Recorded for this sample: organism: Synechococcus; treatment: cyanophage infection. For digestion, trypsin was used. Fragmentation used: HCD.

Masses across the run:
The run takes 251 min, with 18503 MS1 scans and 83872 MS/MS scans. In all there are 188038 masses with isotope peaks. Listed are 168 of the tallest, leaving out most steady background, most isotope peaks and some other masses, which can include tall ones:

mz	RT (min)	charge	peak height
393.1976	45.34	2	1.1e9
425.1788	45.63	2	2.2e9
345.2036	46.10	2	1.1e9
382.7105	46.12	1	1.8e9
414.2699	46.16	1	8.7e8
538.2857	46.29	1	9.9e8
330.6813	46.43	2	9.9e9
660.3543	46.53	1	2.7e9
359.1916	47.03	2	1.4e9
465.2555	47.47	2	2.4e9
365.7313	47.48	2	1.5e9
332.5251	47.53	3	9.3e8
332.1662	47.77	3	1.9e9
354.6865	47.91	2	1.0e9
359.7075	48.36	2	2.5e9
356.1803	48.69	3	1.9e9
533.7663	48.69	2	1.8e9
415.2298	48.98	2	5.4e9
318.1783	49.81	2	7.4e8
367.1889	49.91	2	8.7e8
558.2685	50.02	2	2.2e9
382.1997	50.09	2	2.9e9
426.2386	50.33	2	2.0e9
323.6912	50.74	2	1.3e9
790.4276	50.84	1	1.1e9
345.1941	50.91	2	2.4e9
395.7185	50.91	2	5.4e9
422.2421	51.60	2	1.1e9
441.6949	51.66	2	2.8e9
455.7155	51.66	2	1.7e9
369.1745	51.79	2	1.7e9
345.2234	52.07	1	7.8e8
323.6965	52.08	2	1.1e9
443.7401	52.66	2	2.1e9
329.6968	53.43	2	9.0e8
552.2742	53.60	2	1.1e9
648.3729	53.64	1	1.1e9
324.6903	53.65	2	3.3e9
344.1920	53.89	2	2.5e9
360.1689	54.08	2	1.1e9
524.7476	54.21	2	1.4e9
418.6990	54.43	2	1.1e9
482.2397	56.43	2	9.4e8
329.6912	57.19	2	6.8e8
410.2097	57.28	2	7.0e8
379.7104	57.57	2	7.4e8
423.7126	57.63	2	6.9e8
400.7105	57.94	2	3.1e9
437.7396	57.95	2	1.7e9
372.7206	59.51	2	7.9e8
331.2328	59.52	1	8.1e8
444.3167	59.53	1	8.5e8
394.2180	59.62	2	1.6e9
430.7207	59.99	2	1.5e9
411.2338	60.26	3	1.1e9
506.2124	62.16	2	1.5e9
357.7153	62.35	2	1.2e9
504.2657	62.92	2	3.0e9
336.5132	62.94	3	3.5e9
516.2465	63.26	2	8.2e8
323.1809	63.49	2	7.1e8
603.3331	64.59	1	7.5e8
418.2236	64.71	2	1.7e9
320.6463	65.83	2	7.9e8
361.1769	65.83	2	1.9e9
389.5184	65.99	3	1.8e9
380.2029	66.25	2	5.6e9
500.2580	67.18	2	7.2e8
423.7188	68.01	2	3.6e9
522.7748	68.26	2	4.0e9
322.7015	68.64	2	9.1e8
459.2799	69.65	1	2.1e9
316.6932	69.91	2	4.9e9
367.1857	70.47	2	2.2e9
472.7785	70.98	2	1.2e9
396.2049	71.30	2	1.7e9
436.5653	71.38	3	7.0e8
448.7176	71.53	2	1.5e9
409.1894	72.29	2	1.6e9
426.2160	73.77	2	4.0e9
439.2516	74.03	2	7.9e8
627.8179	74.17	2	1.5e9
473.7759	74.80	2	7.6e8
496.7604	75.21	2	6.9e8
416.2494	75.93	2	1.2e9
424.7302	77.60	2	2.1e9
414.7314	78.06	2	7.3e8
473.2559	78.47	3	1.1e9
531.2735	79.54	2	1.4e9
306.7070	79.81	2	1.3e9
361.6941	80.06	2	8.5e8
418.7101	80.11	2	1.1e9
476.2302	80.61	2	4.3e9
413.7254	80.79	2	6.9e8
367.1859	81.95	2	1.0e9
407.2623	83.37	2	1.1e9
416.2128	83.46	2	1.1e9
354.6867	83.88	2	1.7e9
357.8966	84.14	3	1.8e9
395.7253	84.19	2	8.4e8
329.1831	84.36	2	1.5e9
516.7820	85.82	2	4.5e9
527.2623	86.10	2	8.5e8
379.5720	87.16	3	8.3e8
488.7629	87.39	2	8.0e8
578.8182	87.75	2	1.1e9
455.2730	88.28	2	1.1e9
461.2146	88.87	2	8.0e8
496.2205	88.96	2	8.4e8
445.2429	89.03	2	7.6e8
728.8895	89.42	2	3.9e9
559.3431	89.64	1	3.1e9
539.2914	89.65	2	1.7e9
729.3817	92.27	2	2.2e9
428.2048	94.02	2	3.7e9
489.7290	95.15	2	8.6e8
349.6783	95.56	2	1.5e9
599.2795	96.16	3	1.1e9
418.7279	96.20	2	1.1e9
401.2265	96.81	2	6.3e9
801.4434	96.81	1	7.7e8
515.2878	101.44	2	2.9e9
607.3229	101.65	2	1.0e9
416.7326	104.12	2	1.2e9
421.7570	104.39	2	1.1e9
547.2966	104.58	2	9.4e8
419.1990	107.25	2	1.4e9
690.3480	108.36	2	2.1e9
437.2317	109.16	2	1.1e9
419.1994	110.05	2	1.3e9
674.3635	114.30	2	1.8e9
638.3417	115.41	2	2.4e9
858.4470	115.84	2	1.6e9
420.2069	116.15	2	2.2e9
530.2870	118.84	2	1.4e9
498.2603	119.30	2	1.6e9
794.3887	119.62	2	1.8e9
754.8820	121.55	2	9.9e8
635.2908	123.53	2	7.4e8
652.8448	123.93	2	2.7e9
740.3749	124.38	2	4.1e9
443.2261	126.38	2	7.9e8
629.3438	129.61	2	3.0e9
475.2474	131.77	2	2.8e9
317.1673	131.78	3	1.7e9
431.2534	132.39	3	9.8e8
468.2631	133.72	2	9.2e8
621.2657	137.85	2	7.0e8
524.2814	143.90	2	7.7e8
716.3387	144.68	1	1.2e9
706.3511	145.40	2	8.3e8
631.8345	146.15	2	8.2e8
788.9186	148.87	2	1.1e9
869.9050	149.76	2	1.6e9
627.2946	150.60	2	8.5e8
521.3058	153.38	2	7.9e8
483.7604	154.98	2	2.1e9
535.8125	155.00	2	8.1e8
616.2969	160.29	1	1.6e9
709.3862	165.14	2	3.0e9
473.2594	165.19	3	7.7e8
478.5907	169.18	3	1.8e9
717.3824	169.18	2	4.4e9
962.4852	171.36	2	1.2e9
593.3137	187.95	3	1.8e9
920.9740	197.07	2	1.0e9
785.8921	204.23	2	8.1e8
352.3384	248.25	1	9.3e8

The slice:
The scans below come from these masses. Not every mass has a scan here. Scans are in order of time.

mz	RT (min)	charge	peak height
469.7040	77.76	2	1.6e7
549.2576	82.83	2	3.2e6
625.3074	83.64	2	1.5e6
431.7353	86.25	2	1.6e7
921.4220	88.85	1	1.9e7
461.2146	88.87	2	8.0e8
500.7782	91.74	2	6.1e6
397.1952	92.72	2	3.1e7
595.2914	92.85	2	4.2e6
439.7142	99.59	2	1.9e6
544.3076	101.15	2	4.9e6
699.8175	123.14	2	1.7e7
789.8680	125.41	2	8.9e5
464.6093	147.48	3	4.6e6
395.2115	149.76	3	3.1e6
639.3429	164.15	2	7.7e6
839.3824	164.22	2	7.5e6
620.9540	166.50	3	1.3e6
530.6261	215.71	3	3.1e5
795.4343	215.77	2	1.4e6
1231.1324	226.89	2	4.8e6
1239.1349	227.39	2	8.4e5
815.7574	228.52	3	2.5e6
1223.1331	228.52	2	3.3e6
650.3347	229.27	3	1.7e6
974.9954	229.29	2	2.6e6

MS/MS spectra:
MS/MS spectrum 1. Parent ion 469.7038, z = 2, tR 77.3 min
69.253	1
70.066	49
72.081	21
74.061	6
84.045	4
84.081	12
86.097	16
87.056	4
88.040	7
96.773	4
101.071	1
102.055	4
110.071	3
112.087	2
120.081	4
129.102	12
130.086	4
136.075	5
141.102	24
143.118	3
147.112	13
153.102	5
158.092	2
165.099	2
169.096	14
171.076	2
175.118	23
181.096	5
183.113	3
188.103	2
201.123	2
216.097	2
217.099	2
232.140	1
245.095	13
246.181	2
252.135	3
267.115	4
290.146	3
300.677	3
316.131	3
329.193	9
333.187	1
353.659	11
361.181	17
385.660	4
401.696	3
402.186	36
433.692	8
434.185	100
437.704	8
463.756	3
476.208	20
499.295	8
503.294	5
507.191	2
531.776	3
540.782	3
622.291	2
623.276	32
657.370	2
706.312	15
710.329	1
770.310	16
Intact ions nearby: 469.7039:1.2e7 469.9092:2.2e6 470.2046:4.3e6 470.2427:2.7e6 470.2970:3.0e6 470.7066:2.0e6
Potential peptides:
- APM(+15.99)FN(+0.98)ADR (0.99)
Fragment ions: {"y1 +R": 175.118, "y2 +D": 290.146, "y3 +A": 361.181, "y4 +N(+0.98)": 476.208, "y5 +F": 623.276, "y6 +M(+15.99)": 770.310, "y6^2": 385.660, "y7^2 +P": 434.185, "b2 +AP": 169.096, "b3 +M(+15.99)": 316.131, "y1-17": 158.092, "y6-64": 706.312, "y6-64^2": 353.659, "y7-64^2": 402.186, "b3-64": 252.135, "a2": 141.102, "precursor-64^2": 437.704, "int PM(+15.99)-28": 217.099, "int PM(+15.99)": 245.095, "int PM(+15.99)FN(+0.98)": 507.191, "P immonium": 70.066, "D immonium": 88.040, "R-17 immonium": 112.087, "F immonium": 120.081}

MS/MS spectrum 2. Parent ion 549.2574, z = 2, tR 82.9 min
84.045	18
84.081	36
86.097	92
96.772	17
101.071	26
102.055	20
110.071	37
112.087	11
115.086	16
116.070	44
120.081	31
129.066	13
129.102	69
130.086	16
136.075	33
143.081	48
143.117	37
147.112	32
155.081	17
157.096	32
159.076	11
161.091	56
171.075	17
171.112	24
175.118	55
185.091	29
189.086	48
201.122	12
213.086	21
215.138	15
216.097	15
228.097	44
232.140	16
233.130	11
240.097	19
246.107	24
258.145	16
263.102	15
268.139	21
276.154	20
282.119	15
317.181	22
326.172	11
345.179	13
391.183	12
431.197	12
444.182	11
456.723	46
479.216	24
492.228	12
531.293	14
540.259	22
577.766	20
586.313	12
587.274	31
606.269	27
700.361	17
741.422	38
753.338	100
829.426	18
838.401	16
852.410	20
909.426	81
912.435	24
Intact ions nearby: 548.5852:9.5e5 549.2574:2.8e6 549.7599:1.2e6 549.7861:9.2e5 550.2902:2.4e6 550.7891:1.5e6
Potential peptides:
- STGVFNTDEK (0.99)
Fragment ions: {"y1 +K": 147.112, "y2 +E": 276.154, "y3 +D": 391.183, "y4 +T": 492.228, "y5 +N": 606.269, "y6 +F": 753.338, "y7 +V": 852.410, "y8 +G": 909.426, "b2 +ST": 189.086, "b3 +G": 246.107, "b4 +V": 345.179, "y1-18": 129.102, "y1-17": 130.086, "y2-18": 258.145, "b2-18": 171.075, "b3-18": 228.097, "a2": 161.091, "a4": 317.181, "E-18 immonium": 84.045, "K-17 immonium": 84.081, "E immonium": 102.055, "F immonium": 120.081}

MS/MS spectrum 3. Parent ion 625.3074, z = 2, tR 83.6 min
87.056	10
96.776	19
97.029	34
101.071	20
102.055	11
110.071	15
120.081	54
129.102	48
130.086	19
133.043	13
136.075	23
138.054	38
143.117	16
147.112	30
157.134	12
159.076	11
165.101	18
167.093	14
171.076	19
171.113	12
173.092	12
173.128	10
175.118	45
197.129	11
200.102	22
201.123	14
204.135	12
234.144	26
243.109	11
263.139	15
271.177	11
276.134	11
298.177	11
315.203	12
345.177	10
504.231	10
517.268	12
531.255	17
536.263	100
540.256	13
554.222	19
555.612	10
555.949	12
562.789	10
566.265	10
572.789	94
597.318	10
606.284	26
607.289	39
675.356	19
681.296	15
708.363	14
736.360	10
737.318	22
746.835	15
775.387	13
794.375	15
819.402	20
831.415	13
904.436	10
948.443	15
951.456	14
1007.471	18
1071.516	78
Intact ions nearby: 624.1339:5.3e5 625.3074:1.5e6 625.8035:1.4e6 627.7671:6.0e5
Potential peptides: no peptide assigned

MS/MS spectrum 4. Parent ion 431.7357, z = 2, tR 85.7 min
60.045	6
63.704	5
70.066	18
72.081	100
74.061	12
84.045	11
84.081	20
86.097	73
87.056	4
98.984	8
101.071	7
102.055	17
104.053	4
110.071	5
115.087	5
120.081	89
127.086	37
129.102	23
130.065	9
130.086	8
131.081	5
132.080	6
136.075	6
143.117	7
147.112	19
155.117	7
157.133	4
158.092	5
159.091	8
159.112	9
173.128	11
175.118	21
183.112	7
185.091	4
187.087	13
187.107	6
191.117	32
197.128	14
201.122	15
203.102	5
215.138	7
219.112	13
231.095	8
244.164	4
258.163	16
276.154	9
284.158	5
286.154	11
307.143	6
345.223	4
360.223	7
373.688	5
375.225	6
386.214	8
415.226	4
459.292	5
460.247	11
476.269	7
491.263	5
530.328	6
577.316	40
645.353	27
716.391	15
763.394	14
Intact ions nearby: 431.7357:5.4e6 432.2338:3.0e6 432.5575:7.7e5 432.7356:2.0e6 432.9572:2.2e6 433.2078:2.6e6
Potential peptides:
- VWTTVEK (0.99)
Fragment ions: {"y1 +K": 147.112, "y2 +E": 276.154, "y3 +V": 375.225, "y4 +T": 476.269, "y5 +T": 577.316, "y6 +W": 763.394, "b2 +VW": 286.154, "y1-18": 129.102, "y1-17": 130.086, "y6-17^2": 373.688, "V immonium": 72.081, "T immonium": 74.061, "E-18 immonium": 84.045, "K-17 immonium": 84.081, "E immonium": 102.055, "W immonium": 159.091}

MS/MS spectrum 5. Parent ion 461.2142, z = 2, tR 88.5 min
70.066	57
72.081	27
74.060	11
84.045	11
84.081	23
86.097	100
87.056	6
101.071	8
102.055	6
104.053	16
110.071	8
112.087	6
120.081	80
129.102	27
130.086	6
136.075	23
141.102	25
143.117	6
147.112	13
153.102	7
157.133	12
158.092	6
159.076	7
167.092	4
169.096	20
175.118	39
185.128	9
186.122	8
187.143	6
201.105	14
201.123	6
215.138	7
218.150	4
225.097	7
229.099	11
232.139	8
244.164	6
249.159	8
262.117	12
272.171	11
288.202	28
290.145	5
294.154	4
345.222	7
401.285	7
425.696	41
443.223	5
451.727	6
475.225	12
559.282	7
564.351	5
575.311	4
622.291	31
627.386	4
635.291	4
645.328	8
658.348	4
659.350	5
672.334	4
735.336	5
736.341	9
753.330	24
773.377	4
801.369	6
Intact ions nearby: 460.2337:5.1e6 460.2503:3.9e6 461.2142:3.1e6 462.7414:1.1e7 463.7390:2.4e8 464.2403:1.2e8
Against scan 1, the neutral mass is about 16.98 Da lighter. Recurring here: scan 1's b2, y1 and y2. Shifted by that mass, divided by the ion's charge: scan 1's y6 to 753.330, y7^2 to 425.696.
Potential peptides:
- APMFNADR (0.99)
Fragment ions: {"y1 +R": 175.118, "y2 +D": 290.145, "y4 +NA": 475.225, "y5 +F": 622.291, "y6 +M": 753.330, "y7^2 +P": 425.696, "b2 +AP": 169.096, "y1-17": 158.092, "a2": 141.102, "P immonium": 70.066, "N immonium": 87.056, "M immonium": 104.053, "R-17 immonium": 112.087, "F immonium": 120.081}

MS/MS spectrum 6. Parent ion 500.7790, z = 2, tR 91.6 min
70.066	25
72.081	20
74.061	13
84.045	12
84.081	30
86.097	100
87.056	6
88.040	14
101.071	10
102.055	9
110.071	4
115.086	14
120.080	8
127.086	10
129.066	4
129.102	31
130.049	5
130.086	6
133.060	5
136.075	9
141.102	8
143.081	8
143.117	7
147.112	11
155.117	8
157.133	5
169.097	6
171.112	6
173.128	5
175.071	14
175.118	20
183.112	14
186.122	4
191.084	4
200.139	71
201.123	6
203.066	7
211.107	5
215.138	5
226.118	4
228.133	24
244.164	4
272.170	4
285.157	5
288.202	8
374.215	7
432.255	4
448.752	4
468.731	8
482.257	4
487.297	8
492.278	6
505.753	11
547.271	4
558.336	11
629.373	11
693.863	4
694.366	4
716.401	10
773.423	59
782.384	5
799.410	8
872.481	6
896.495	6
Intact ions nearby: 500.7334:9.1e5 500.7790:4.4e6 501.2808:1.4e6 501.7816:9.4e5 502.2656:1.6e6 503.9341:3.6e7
Potential peptides:
- NLGSAALAQR (0.99)
Fragment ions: {"y1 +R": 175.118, "y3 +AQ": 374.215, "y4 +L": 487.297, "y5 +A": 558.336, "y6 +A": 629.373, "y7 +S": 716.401, "y8 +G": 773.423, "b2 +NL": 228.133, "b3 +G": 285.157, "b2-17": 211.107, "a1": 87.056, "a2": 200.139, "int AA-28": 115.086, "int AA": 143.081, "int LG-28": 143.117, "int LG": 171.112, "Q-17 immonium": 84.045, "L/I immonium": 86.097, "Q immonium": 101.071}

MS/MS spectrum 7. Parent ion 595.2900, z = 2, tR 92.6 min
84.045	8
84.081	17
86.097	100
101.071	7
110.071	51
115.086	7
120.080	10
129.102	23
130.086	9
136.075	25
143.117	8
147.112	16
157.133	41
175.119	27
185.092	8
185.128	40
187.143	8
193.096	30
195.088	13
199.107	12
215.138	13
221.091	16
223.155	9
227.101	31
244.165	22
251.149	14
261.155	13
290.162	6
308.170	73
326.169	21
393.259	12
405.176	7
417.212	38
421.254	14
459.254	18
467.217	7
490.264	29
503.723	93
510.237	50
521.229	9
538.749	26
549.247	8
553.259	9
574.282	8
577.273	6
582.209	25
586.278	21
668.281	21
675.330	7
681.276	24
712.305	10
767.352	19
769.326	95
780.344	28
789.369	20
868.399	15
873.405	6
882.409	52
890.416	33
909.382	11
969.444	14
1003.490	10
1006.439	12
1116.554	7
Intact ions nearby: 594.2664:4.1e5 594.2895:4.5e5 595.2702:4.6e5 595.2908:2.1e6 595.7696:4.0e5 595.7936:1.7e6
Potential peptides:
- IGHLGYVC(+57.02)DR (0.99)
Fragment ions: {"y1 +R": 175.119, "y4 +VC(+57.02)D": 549.247, "y5 +Y": 712.305, "y6 +G": 769.326, "y7 +L": 882.409, "y8^2 +H": 510.237, "y9^2 +G": 538.749, "b3 +IGH": 308.170, "b4 +L": 421.254, "b3-18": 290.162, "a2": 143.117, "a4": 393.259, "L/I immonium": 86.097, "H immonium": 110.071, "Y immonium": 136.075}

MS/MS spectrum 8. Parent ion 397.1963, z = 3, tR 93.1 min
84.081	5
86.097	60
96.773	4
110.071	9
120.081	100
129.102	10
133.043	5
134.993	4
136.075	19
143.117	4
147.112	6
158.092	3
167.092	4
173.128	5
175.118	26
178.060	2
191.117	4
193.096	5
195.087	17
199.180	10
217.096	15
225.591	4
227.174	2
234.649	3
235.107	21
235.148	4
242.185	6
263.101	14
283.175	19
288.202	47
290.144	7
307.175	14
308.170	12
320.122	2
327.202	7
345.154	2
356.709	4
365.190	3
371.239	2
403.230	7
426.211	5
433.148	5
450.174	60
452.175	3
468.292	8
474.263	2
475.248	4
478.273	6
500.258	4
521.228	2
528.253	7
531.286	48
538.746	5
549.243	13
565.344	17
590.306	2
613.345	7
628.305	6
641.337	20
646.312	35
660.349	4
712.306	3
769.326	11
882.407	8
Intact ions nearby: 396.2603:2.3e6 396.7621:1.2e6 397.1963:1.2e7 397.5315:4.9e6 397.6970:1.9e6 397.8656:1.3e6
Same neutral mass as scan 7, in a different charge state. Shared peaks include that scan's b3, y1, y4, y5, y6, y7 and y9^2.
Potential peptides:
- IGHLGYVC(+57.02)DR (0.99)
Fragment ions: {"y1 +R": 175.118, "y2 +D": 290.144, "y3 +C(+57.02)": 450.174, "y3^2": 225.591, "y4 +V": 549.243, "y5 +Y": 712.306, "y6 +G": 769.326, "y7 +L": 882.407, "y9^2 +GH": 538.746, "b3 +IGH": 308.170, "b5 +LG": 478.273, "b6 +Y": 641.337, "y1-17": 158.092, "y3-17": 433.148, "a2": 143.117, "a6": 613.345, "int GHLG": 365.190, "L/I immonium": 86.097, "H immonium": 110.071, "C(cam) immonium": 133.043, "Y immonium": 136.075}
Looks chimeric with: FDGADLR, charge 2, m/z 397.20; its peaks: b2 263.101, y2 288.202, b3 320.122, y3 403.230, y4 474.263, y5 531.286, y6 646.312

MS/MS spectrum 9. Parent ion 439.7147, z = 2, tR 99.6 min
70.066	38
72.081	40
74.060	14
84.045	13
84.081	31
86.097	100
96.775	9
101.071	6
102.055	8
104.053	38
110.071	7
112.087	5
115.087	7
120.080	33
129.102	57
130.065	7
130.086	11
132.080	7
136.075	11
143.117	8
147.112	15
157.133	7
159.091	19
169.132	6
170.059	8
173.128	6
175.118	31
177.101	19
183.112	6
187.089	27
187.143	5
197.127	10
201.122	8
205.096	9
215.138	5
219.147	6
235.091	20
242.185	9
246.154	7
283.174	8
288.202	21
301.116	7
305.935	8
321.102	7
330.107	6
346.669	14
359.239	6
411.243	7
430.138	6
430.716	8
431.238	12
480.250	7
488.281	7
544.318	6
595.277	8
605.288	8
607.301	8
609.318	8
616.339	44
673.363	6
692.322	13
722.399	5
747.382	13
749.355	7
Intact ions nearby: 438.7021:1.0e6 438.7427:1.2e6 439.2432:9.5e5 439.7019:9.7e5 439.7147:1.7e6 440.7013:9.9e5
Potential peptides:
- MMGAEALR (0.99)
Fragment ions: {"y1 +R": 175.118, "y2 +L": 288.202, "y3 +A": 359.239, "y4 +E": 488.281, "y6 +GA": 616.339, "y7 +M": 747.382, "a2": 235.091, "E-18 immonium": 84.045, "L/I immonium": 86.097, "E immonium": 102.055, "M immonium": 104.053, "R-17 immonium": 112.087}

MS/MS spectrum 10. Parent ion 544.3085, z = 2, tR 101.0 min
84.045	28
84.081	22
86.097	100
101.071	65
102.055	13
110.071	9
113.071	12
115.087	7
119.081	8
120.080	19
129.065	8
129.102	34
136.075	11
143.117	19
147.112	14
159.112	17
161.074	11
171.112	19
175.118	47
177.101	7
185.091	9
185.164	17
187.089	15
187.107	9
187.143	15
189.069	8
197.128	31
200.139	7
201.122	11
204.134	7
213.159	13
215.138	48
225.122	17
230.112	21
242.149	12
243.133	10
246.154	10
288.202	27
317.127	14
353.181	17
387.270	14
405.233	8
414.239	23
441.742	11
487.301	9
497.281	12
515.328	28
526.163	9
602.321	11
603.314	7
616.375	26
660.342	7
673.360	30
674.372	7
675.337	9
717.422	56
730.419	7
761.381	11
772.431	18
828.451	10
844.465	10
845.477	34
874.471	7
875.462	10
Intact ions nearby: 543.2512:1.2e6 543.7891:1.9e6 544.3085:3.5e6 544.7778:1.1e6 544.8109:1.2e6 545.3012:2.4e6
Potential peptides:
- ELQTTQVLR (0.99)
Fragment ions: {"y1 +R": 175.118, "y2 +L": 288.202, "y3 +V": 387.270, "y4 +Q": 515.328, "y5 +T": 616.375, "y6 +T": 717.422, "y7 +Q": 845.477, "b2 +EL": 243.133, "y7-17": 828.451, "y7-18^2": 414.239, "b2-18": 225.122, "b3-18": 353.181, "a1": 102.055, "a2": 215.138, "int VL-28": 185.164, "int VL": 213.159, "int QT": 230.112, "int LQ": 242.149, "E-18 immonium": 84.045, "L/I immonium": 86.097, "Q immonium": 101.071}
Looks chimeric with: GMQVADAQLR, charge 2, m/z 544.78; its peaks: b2 189.069, b3 317.127, y5 602.321, y6 673.360, y7 772.431

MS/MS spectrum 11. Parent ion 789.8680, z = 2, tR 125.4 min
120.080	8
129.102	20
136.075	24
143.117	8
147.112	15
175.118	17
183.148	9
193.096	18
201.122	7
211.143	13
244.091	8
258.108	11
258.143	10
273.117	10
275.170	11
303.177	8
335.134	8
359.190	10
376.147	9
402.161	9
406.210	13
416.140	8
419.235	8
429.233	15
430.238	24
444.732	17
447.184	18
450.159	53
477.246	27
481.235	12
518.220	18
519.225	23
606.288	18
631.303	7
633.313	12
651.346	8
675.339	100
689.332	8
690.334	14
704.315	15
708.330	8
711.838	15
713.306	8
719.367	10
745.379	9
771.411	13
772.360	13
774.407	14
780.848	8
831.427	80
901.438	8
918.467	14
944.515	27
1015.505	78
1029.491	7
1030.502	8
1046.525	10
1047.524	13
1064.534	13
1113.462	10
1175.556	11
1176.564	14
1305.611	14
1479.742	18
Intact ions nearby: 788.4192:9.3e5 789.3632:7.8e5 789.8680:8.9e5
Potential peptides:
- GSQEEQQALEAMQK as its M+2 isotope (0.98)
Fragment ions: {"y1 +K": 147.112, "y2 +Q": 275.170, "y3 +M": 406.210, "y4 +A": 477.246, "y5 +E": 606.288, "y6 +L": 719.367, "y8 +QA": 918.467, "y9 +Q": 1046.525, "y10 +E": 1175.556, "b3 +GSQ": 273.117, "b4 +E": 402.161, "y1-18": 129.102, "y2-17": 258.143, "y8-17": 901.438, "y9-17": 1029.491, "y12-17^2": 708.330, "y9-17 13C": 1030.502, "y9 13C": 1047.524, "y10 13C": 1176.564}

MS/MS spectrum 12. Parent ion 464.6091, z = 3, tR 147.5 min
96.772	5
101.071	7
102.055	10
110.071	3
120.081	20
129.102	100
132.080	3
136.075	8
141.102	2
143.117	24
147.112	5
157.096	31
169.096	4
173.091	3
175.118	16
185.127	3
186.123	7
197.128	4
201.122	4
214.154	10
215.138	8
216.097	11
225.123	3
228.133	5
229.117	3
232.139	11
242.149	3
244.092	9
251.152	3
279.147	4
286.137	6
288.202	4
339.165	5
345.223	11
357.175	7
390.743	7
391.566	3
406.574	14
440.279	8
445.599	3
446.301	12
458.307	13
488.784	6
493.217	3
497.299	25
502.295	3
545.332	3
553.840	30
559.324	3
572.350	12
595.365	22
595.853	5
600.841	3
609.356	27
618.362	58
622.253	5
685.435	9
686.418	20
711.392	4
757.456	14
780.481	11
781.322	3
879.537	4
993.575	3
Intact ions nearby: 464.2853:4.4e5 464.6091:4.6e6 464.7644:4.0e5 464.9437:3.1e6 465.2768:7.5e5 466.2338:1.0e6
Potential peptides:
- GVELNVK(+57.02)HLLGR (0.90)
Fragment ions: {"y1 +R": 175.118, "y2 +G": 232.139, "y3 +L": 345.223, "y4 +L": 458.307, "y5 +H": 595.365, "y6 +K(+57.02)": 780.481, "y6^2": 390.743, "y7^2 +V": 440.279, "y8^2 +N": 497.299, "y9^2 +L": 553.840, "y10^2 +E": 618.362, "y11^3 +V": 445.599, "b2 +GV": 157.096, "b3 +E": 286.137, "b11^2": 609.356, "y8-17^2": 488.784, "y9-17^2": 545.332, "b11-17^2": 600.841, "a2": 129.102, "int VE-28": 201.122, "int LN": 228.133, "int VE": 229.117, "int HL": 251.152, "int ELN-18": 339.165, "int ELN": 357.175, "E immonium": 102.055, "H immonium": 110.071}

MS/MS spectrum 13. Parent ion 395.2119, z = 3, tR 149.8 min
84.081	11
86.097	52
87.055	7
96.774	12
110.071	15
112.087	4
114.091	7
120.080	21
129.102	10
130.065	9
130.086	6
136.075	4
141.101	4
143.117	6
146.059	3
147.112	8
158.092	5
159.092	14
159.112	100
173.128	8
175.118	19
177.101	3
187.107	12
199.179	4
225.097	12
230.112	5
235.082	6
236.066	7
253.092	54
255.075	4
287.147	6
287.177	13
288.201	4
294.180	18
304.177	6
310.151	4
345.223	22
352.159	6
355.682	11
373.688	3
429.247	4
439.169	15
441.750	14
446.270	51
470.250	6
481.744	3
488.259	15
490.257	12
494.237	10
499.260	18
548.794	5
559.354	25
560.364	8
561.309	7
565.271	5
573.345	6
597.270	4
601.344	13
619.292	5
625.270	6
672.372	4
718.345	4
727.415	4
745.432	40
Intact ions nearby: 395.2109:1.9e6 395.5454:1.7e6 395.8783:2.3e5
Potential peptides:
- SVDHWLTGLR (0.99)
Fragment ions: {"y1 +R": 175.118, "y2 +L": 288.201, "y3 +G": 345.223, "y4 +T": 446.270, "y5 +L": 559.354, "y6 +W": 745.432, "y7^2 +H": 441.750, "y8^2 +D": 499.260, "y9^2 +V": 548.794, "b2 +SV": 187.107, "b5 +DHW": 625.270, "y1-17": 158.092, "y4-17": 429.247, "y6-18": 727.415, "y8-18^2": 490.257, "a2": 159.112, "a5": 597.270, "int DH-28": 225.097, "int DH": 253.092, "int VDH": 352.159, "int DHW": 439.169, "L/I immonium": 86.097, "H immonium": 110.071, "R-17 immonium": 112.087, "W immonium": 159.092}

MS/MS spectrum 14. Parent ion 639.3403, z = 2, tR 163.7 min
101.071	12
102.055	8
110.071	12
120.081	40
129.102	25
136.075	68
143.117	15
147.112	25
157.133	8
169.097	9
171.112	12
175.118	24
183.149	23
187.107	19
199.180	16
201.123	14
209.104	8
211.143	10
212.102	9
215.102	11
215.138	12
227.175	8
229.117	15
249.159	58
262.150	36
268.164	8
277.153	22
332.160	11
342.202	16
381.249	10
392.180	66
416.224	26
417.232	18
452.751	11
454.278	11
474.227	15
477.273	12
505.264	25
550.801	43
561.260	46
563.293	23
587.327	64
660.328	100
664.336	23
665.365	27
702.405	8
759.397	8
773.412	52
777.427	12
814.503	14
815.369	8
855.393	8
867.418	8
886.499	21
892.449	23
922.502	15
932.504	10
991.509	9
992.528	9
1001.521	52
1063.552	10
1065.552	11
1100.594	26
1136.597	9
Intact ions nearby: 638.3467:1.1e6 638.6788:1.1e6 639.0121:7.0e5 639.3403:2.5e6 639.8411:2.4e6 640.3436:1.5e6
Potential peptides:
- YLDLIVSPDSR (0.99)
Fragment ions: {"y1 +R": 175.118, "y2 +S": 262.150, "y4 +PD": 474.227, "y5 +S": 561.260, "y6 +V": 660.328, "y7 +I": 773.412, "y8 +L": 886.499, "y9 +D": 1001.521, "b2 +YL": 277.153, "b3 +D": 392.180, "b4 +L": 505.264, "a2": 249.159, "int VS-18": 169.097, "int VS": 187.107, "int LI-28": 199.180, "int LD-28": 201.123, "int LI": 227.175, "int LD": 229.117, "int LDL": 342.202, "Y immonium": 136.075}

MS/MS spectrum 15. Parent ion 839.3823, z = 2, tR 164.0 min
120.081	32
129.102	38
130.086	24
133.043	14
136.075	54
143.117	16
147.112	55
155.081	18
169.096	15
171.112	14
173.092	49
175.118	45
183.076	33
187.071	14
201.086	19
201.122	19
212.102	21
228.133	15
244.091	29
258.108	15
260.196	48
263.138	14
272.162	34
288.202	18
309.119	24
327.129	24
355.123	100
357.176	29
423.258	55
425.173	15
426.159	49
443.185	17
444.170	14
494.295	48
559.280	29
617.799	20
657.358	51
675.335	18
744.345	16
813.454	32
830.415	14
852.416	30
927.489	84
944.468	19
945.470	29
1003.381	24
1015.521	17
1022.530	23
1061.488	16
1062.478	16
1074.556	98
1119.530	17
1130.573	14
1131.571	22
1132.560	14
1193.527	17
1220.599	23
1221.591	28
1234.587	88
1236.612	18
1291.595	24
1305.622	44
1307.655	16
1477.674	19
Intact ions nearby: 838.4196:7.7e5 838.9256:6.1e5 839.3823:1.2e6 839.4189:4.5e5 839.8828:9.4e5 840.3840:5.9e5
Potential peptides:
- EAGDAC(+57.02)FNK(+27.99)YAYLK (0.90)
Fragment ions: {"y1 +K": 147.112, "y2 +L": 260.196, "y3 +Y": 423.258, "y4 +A": 494.295, "y5 +Y": 657.358, "y6 +K(+27.99)": 813.454, "y7 +N": 927.489, "y8 +F": 1074.556, "y9 +C(+57.02)": 1234.587, "y9^2": 617.799, "y10 +A": 1305.622, "y12 +GD": 1477.674, "b2 +EA": 201.086, "b3 +G": 258.108, "b5 +DA": 444.170, "y1-18": 129.102, "y1-17": 130.086, "b2-18": 183.076, "b4-18": 355.123, "b5-18": 426.159, "b9-18": 1003.381, "a2": 173.092, "int DA": 187.071, "int AGD": 244.091, "F immonium": 120.081, "C(cam) immonium": 133.043, "Y immonium": 136.075}

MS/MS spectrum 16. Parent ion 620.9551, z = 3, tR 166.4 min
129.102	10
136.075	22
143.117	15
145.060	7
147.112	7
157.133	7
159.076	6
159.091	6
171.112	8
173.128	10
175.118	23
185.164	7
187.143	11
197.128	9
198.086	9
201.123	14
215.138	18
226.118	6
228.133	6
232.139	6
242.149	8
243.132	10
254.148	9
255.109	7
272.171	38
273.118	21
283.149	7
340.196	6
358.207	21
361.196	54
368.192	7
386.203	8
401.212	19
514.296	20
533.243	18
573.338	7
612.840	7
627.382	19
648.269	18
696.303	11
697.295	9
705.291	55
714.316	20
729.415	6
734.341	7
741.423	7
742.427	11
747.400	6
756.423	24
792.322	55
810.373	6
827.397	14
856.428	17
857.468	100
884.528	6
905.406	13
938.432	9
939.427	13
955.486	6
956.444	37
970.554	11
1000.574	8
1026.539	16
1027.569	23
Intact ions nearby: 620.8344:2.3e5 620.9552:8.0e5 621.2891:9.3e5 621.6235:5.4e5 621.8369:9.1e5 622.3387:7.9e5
Potential peptides:
- QFHDSVLELSGN(+0.98)GDWR (0.99)
Fragment ions: {"y1 +R": 175.118, "y2 +W": 361.196, "y4 +GD": 533.243, "y5 +N(+0.98)": 648.269, "y6 +G": 705.291, "y7 +S": 792.322, "y8 +L": 905.406, "b6": 714.316, "b7 +L": 827.397, "b8 +E": 956.444, "b6-18": 696.303, "b6-17": 697.295, "b7-17": 810.373, "b8-18": 938.432, "W immonium": 159.091}

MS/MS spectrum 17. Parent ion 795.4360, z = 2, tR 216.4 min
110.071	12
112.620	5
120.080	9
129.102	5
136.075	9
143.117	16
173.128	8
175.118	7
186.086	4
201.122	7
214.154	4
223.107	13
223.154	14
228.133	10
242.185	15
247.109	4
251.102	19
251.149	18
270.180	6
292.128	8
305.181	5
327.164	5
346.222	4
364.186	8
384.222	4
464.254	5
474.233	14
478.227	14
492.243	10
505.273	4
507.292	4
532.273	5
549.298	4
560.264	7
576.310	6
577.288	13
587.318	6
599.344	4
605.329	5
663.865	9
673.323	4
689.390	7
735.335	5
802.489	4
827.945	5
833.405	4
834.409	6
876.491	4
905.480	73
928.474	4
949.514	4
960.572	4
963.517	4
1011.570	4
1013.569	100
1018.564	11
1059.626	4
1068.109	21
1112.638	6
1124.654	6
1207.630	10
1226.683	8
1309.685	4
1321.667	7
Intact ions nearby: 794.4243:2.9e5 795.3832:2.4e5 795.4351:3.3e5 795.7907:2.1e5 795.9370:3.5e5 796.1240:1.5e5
Potential peptides:
- SYLNVPNILAAATSR (0.99)
Fragment ions: {"y1 +R": 175.118, "y5": 505.273, "y6 +A": 576.310, "y7 +L": 689.390, "y10 +PNI": 1013.569, "y10^2": 507.292, "y11 +V": 1112.638, "y12 +N": 1226.683, "b2 +SY": 251.102, "b3 +L": 364.186, "b4 +N": 478.227, "b5 +V": 577.288, "y12-17^2": 605.329, "b5-17": 560.264, "a2": 223.107, "a5": 549.298, "Y immonium": 136.075}

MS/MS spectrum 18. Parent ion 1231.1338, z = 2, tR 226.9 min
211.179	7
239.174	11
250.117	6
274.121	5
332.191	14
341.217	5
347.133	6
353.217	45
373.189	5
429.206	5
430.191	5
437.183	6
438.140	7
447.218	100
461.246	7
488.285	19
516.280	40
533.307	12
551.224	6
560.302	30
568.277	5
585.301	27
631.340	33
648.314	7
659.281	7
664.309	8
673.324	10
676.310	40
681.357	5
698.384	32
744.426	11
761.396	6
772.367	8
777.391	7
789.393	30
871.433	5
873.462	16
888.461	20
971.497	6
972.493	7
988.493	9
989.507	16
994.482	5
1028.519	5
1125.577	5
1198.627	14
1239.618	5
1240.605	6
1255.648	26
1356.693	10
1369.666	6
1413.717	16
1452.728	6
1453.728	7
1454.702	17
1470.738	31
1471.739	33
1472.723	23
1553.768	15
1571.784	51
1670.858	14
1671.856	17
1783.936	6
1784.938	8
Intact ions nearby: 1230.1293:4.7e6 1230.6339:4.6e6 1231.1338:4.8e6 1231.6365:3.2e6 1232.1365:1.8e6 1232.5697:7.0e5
Potential peptides: none found

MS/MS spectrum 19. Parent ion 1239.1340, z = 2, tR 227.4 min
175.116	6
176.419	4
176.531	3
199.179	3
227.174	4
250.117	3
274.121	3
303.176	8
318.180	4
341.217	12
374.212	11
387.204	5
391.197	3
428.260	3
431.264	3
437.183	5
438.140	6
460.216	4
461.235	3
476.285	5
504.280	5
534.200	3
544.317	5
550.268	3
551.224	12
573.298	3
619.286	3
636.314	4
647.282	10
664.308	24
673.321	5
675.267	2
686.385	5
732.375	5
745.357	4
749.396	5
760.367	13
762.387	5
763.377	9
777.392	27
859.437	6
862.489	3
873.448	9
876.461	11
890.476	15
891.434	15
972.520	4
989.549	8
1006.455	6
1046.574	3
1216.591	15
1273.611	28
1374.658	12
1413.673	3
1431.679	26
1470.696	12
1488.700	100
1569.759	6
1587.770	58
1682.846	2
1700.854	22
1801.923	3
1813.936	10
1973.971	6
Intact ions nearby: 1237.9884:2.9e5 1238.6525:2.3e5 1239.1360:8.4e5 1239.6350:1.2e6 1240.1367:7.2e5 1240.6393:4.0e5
Potential peptides:
- LINYC(+57.02)LIVGGTGPLDEW(+31.99)GIAGAR (0.90)
Fragment ions: {"y1 +R": 175.116, "y3 +GA": 303.176, "y4 +A": 374.212, "y6 +GI": 544.317, "y7 +W(+31.99)": 762.387, "y8 +E": 891.434, "y9 +D": 1006.455, "y11 +PL": 1216.591, "y12 +G": 1273.611, "y13 +T": 1374.658, "y14 +G": 1431.679, "y15 +G": 1488.700, "y16 +V": 1587.770, "y17 +I": 1700.854, "y18 +L": 1813.936, "y19 +C(+57.02)": 1973.971, "b2 +LI": 227.174, "b3 +N": 341.217, "b4 +Y": 504.280, "b5 +C(+57.02)": 664.308, "b6 +L": 777.392, "b7 +I": 890.476, "b8 +V": 989.549, "b9 +G": 1046.574, "y7-17": 745.357, "y14-18": 1413.673, "y15-18": 1470.696, "y16-18": 1569.759, "y17-18": 1682.846, "b5-17": 647.282, "b6-17": 760.367, "b7-17": 873.448, "b8-17": 972.520, "a2": 199.179, "a4": 476.285, "a5": 636.314, "a6": 749.396, "int C(+57.02)L": 274.121, "int C(+57.02)LI": 387.204, "int INY": 391.197, "int YC(+57.02)L": 437.183, "int NYC(+57.02)": 438.140, "int W(+31.99)GIA": 460.216, "int YC(+57.02)LI": 550.268, "int INYC(+57.02)": 551.224}

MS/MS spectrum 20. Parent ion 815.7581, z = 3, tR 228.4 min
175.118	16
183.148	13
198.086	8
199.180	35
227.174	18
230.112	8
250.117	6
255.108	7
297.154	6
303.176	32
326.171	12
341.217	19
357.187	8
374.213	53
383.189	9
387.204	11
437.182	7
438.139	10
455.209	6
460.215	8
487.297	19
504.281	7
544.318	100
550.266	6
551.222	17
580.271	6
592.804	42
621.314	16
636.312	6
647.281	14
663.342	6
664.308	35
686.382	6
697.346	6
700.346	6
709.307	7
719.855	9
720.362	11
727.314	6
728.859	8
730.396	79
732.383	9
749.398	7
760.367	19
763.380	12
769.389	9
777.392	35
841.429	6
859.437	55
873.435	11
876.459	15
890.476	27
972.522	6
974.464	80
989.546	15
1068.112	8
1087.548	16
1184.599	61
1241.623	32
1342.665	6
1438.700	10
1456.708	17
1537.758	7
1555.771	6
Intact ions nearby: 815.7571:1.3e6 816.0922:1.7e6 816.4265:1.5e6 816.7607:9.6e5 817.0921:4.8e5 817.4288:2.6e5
Compared with scan 19, this peptide measures about 32.00 Da lighter. Shared peaks include scan 19's b5, b6, b7, b8, y1, y3, y4 and y6. Shifted by that mass: that scan's y7 to 730.396, y8 to 859.437, y9 to 974.464, y11 to 1184.599, y12 to 1241.623.
Potential peptides:
- LINYC(+57.02)LIVGGTGPLDEWGIAGAR (0.99)
Fragment ions: {"y1 +R": 175.118, "y3 +GA": 303.176, "y4 +A": 374.213, "y5 +I": 487.297, "y6 +G": 544.318, "y7 +W": 730.396, "y8 +E": 859.437, "y9 +D": 974.464, "y10 +L": 1087.548, "y11 +P": 1184.599, "y11^2": 592.804, "y12 +G": 1241.623, "y12^2": 621.314, "y13 +T": 1342.665, "y14^2 +G": 700.346, "y15 +G": 1456.708, "y15^2": 728.859, "y16 +V": 1555.771, "b2 +LI": 227.174, "b3 +N": 341.217, "b4 +Y": 504.281, "b5 +C(+57.02)": 664.308, "b6 +L": 777.392, "b7 +I": 890.476, "b8 +V": 989.546, "y4-17": 357.187, "y8-18": 841.429, "y15-18": 1438.700, "y15-18^2": 719.855, "y16-18": 1537.758, "y16-18^2": 769.389, "b5-17": 647.281, "b6-17": 760.367, "b8-17": 972.522, "a2": 199.180, "a5": 636.312, "a6": 749.398, "int PLD": 326.171, "int GPLD": 383.189, "int C(+57.02)LI": 387.204, "int YC(+57.02)L": 437.182, "int NYC(+57.02)": 438.139, "int PLDE": 455.209, "int YC(+57.02)LI": 550.266, "int INYC(+57.02)": 551.222, "y15-18^2 13C": 720.362}

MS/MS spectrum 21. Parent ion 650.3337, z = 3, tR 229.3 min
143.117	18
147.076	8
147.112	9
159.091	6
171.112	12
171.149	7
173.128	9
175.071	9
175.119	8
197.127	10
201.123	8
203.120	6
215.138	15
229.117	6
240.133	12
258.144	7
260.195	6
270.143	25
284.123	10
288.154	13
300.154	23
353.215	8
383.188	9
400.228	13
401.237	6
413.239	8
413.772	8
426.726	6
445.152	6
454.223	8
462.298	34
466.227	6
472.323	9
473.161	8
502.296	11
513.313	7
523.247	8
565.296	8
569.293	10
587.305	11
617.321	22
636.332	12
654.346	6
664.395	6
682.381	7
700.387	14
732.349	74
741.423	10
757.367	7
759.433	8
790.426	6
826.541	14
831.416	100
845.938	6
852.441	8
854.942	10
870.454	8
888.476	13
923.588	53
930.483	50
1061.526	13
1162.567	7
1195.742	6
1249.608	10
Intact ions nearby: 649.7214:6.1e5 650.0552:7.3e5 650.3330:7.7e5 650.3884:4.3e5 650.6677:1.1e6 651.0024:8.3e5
Potential peptides:
- SSIIDALSTMVVDDNQLK (0.99)
Fragment ions: {"y1 +K": 147.112, "y2 +L": 260.195, "y4 +NQ": 502.296, "y5 +D": 617.321, "y6 +D": 732.349, "y7 +V": 831.416, "y8 +V": 930.483, "y9 +M": 1061.526, "y10 +T": 1162.567, "y11 +S": 1249.608, "b2 +SS": 175.071, "b3 +I": 288.154, "b4 +I": 401.237, "b6 +DA": 587.305, "b7 +L": 700.387, "b3-18": 270.143, "b6-18": 569.293, "b9-18": 870.454, "a2": 147.076, "int SI-28": 173.128, "int SI": 201.123, "int ID": 229.117, "int IDA": 300.154, "int IIDA": 413.239, "int DDNQ": 473.161}
Looks chimeric with: AVSIPDAVASLPPAALTLLK, charge 3, m/z 649.72; its peaks: b2 171.112, b3 258.144, b7 654.346, y8 826.541, y9 923.588

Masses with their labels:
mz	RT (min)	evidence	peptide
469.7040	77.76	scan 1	APM(+15.99)FN(+0.98)ADR
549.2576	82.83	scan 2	STGVFNTDEK
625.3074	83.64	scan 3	unknown
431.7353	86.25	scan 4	VWTTVEK
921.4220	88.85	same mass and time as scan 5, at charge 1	APMFNADR
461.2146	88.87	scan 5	APMFNADR
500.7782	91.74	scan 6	NLGSAALAQR
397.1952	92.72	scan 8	IGHLGYVC(+57.02)DR
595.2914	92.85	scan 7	IGHLGYVC(+57.02)DR
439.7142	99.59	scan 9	MMGAEALR
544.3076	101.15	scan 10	ELQTTQVLR
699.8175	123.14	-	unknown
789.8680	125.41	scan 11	GSQEEQQALEAMQK as its M+2 isotope
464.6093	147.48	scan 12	GVELNVK(+57.02)HLLGR
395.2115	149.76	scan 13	SVDHWLTGLR
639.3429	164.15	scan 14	YLDLIVSPDSR
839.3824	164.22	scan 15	EAGDAC(+57.02)FNK(+27.99)YAYLK
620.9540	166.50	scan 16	QFHDSVLELSGN(+0.98)GDWR
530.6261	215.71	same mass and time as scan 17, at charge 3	SYLNVPNILAAATSR
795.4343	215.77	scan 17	SYLNVPNILAAATSR
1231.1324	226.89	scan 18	unknown
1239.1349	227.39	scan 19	LINYC(+57.02)LIVGGTGPLDEW(+31.99)GIAGAR
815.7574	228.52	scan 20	LINYC(+57.02)LIVGGTGPLDEWGIAGAR
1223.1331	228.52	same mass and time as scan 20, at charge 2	LINYC(+57.02)LIVGGTGPLDEWGIAGAR
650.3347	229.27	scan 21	SSIIDALSTMVVDDNQLK
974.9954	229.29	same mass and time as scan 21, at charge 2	SSIIDALSTMVVDDNQLK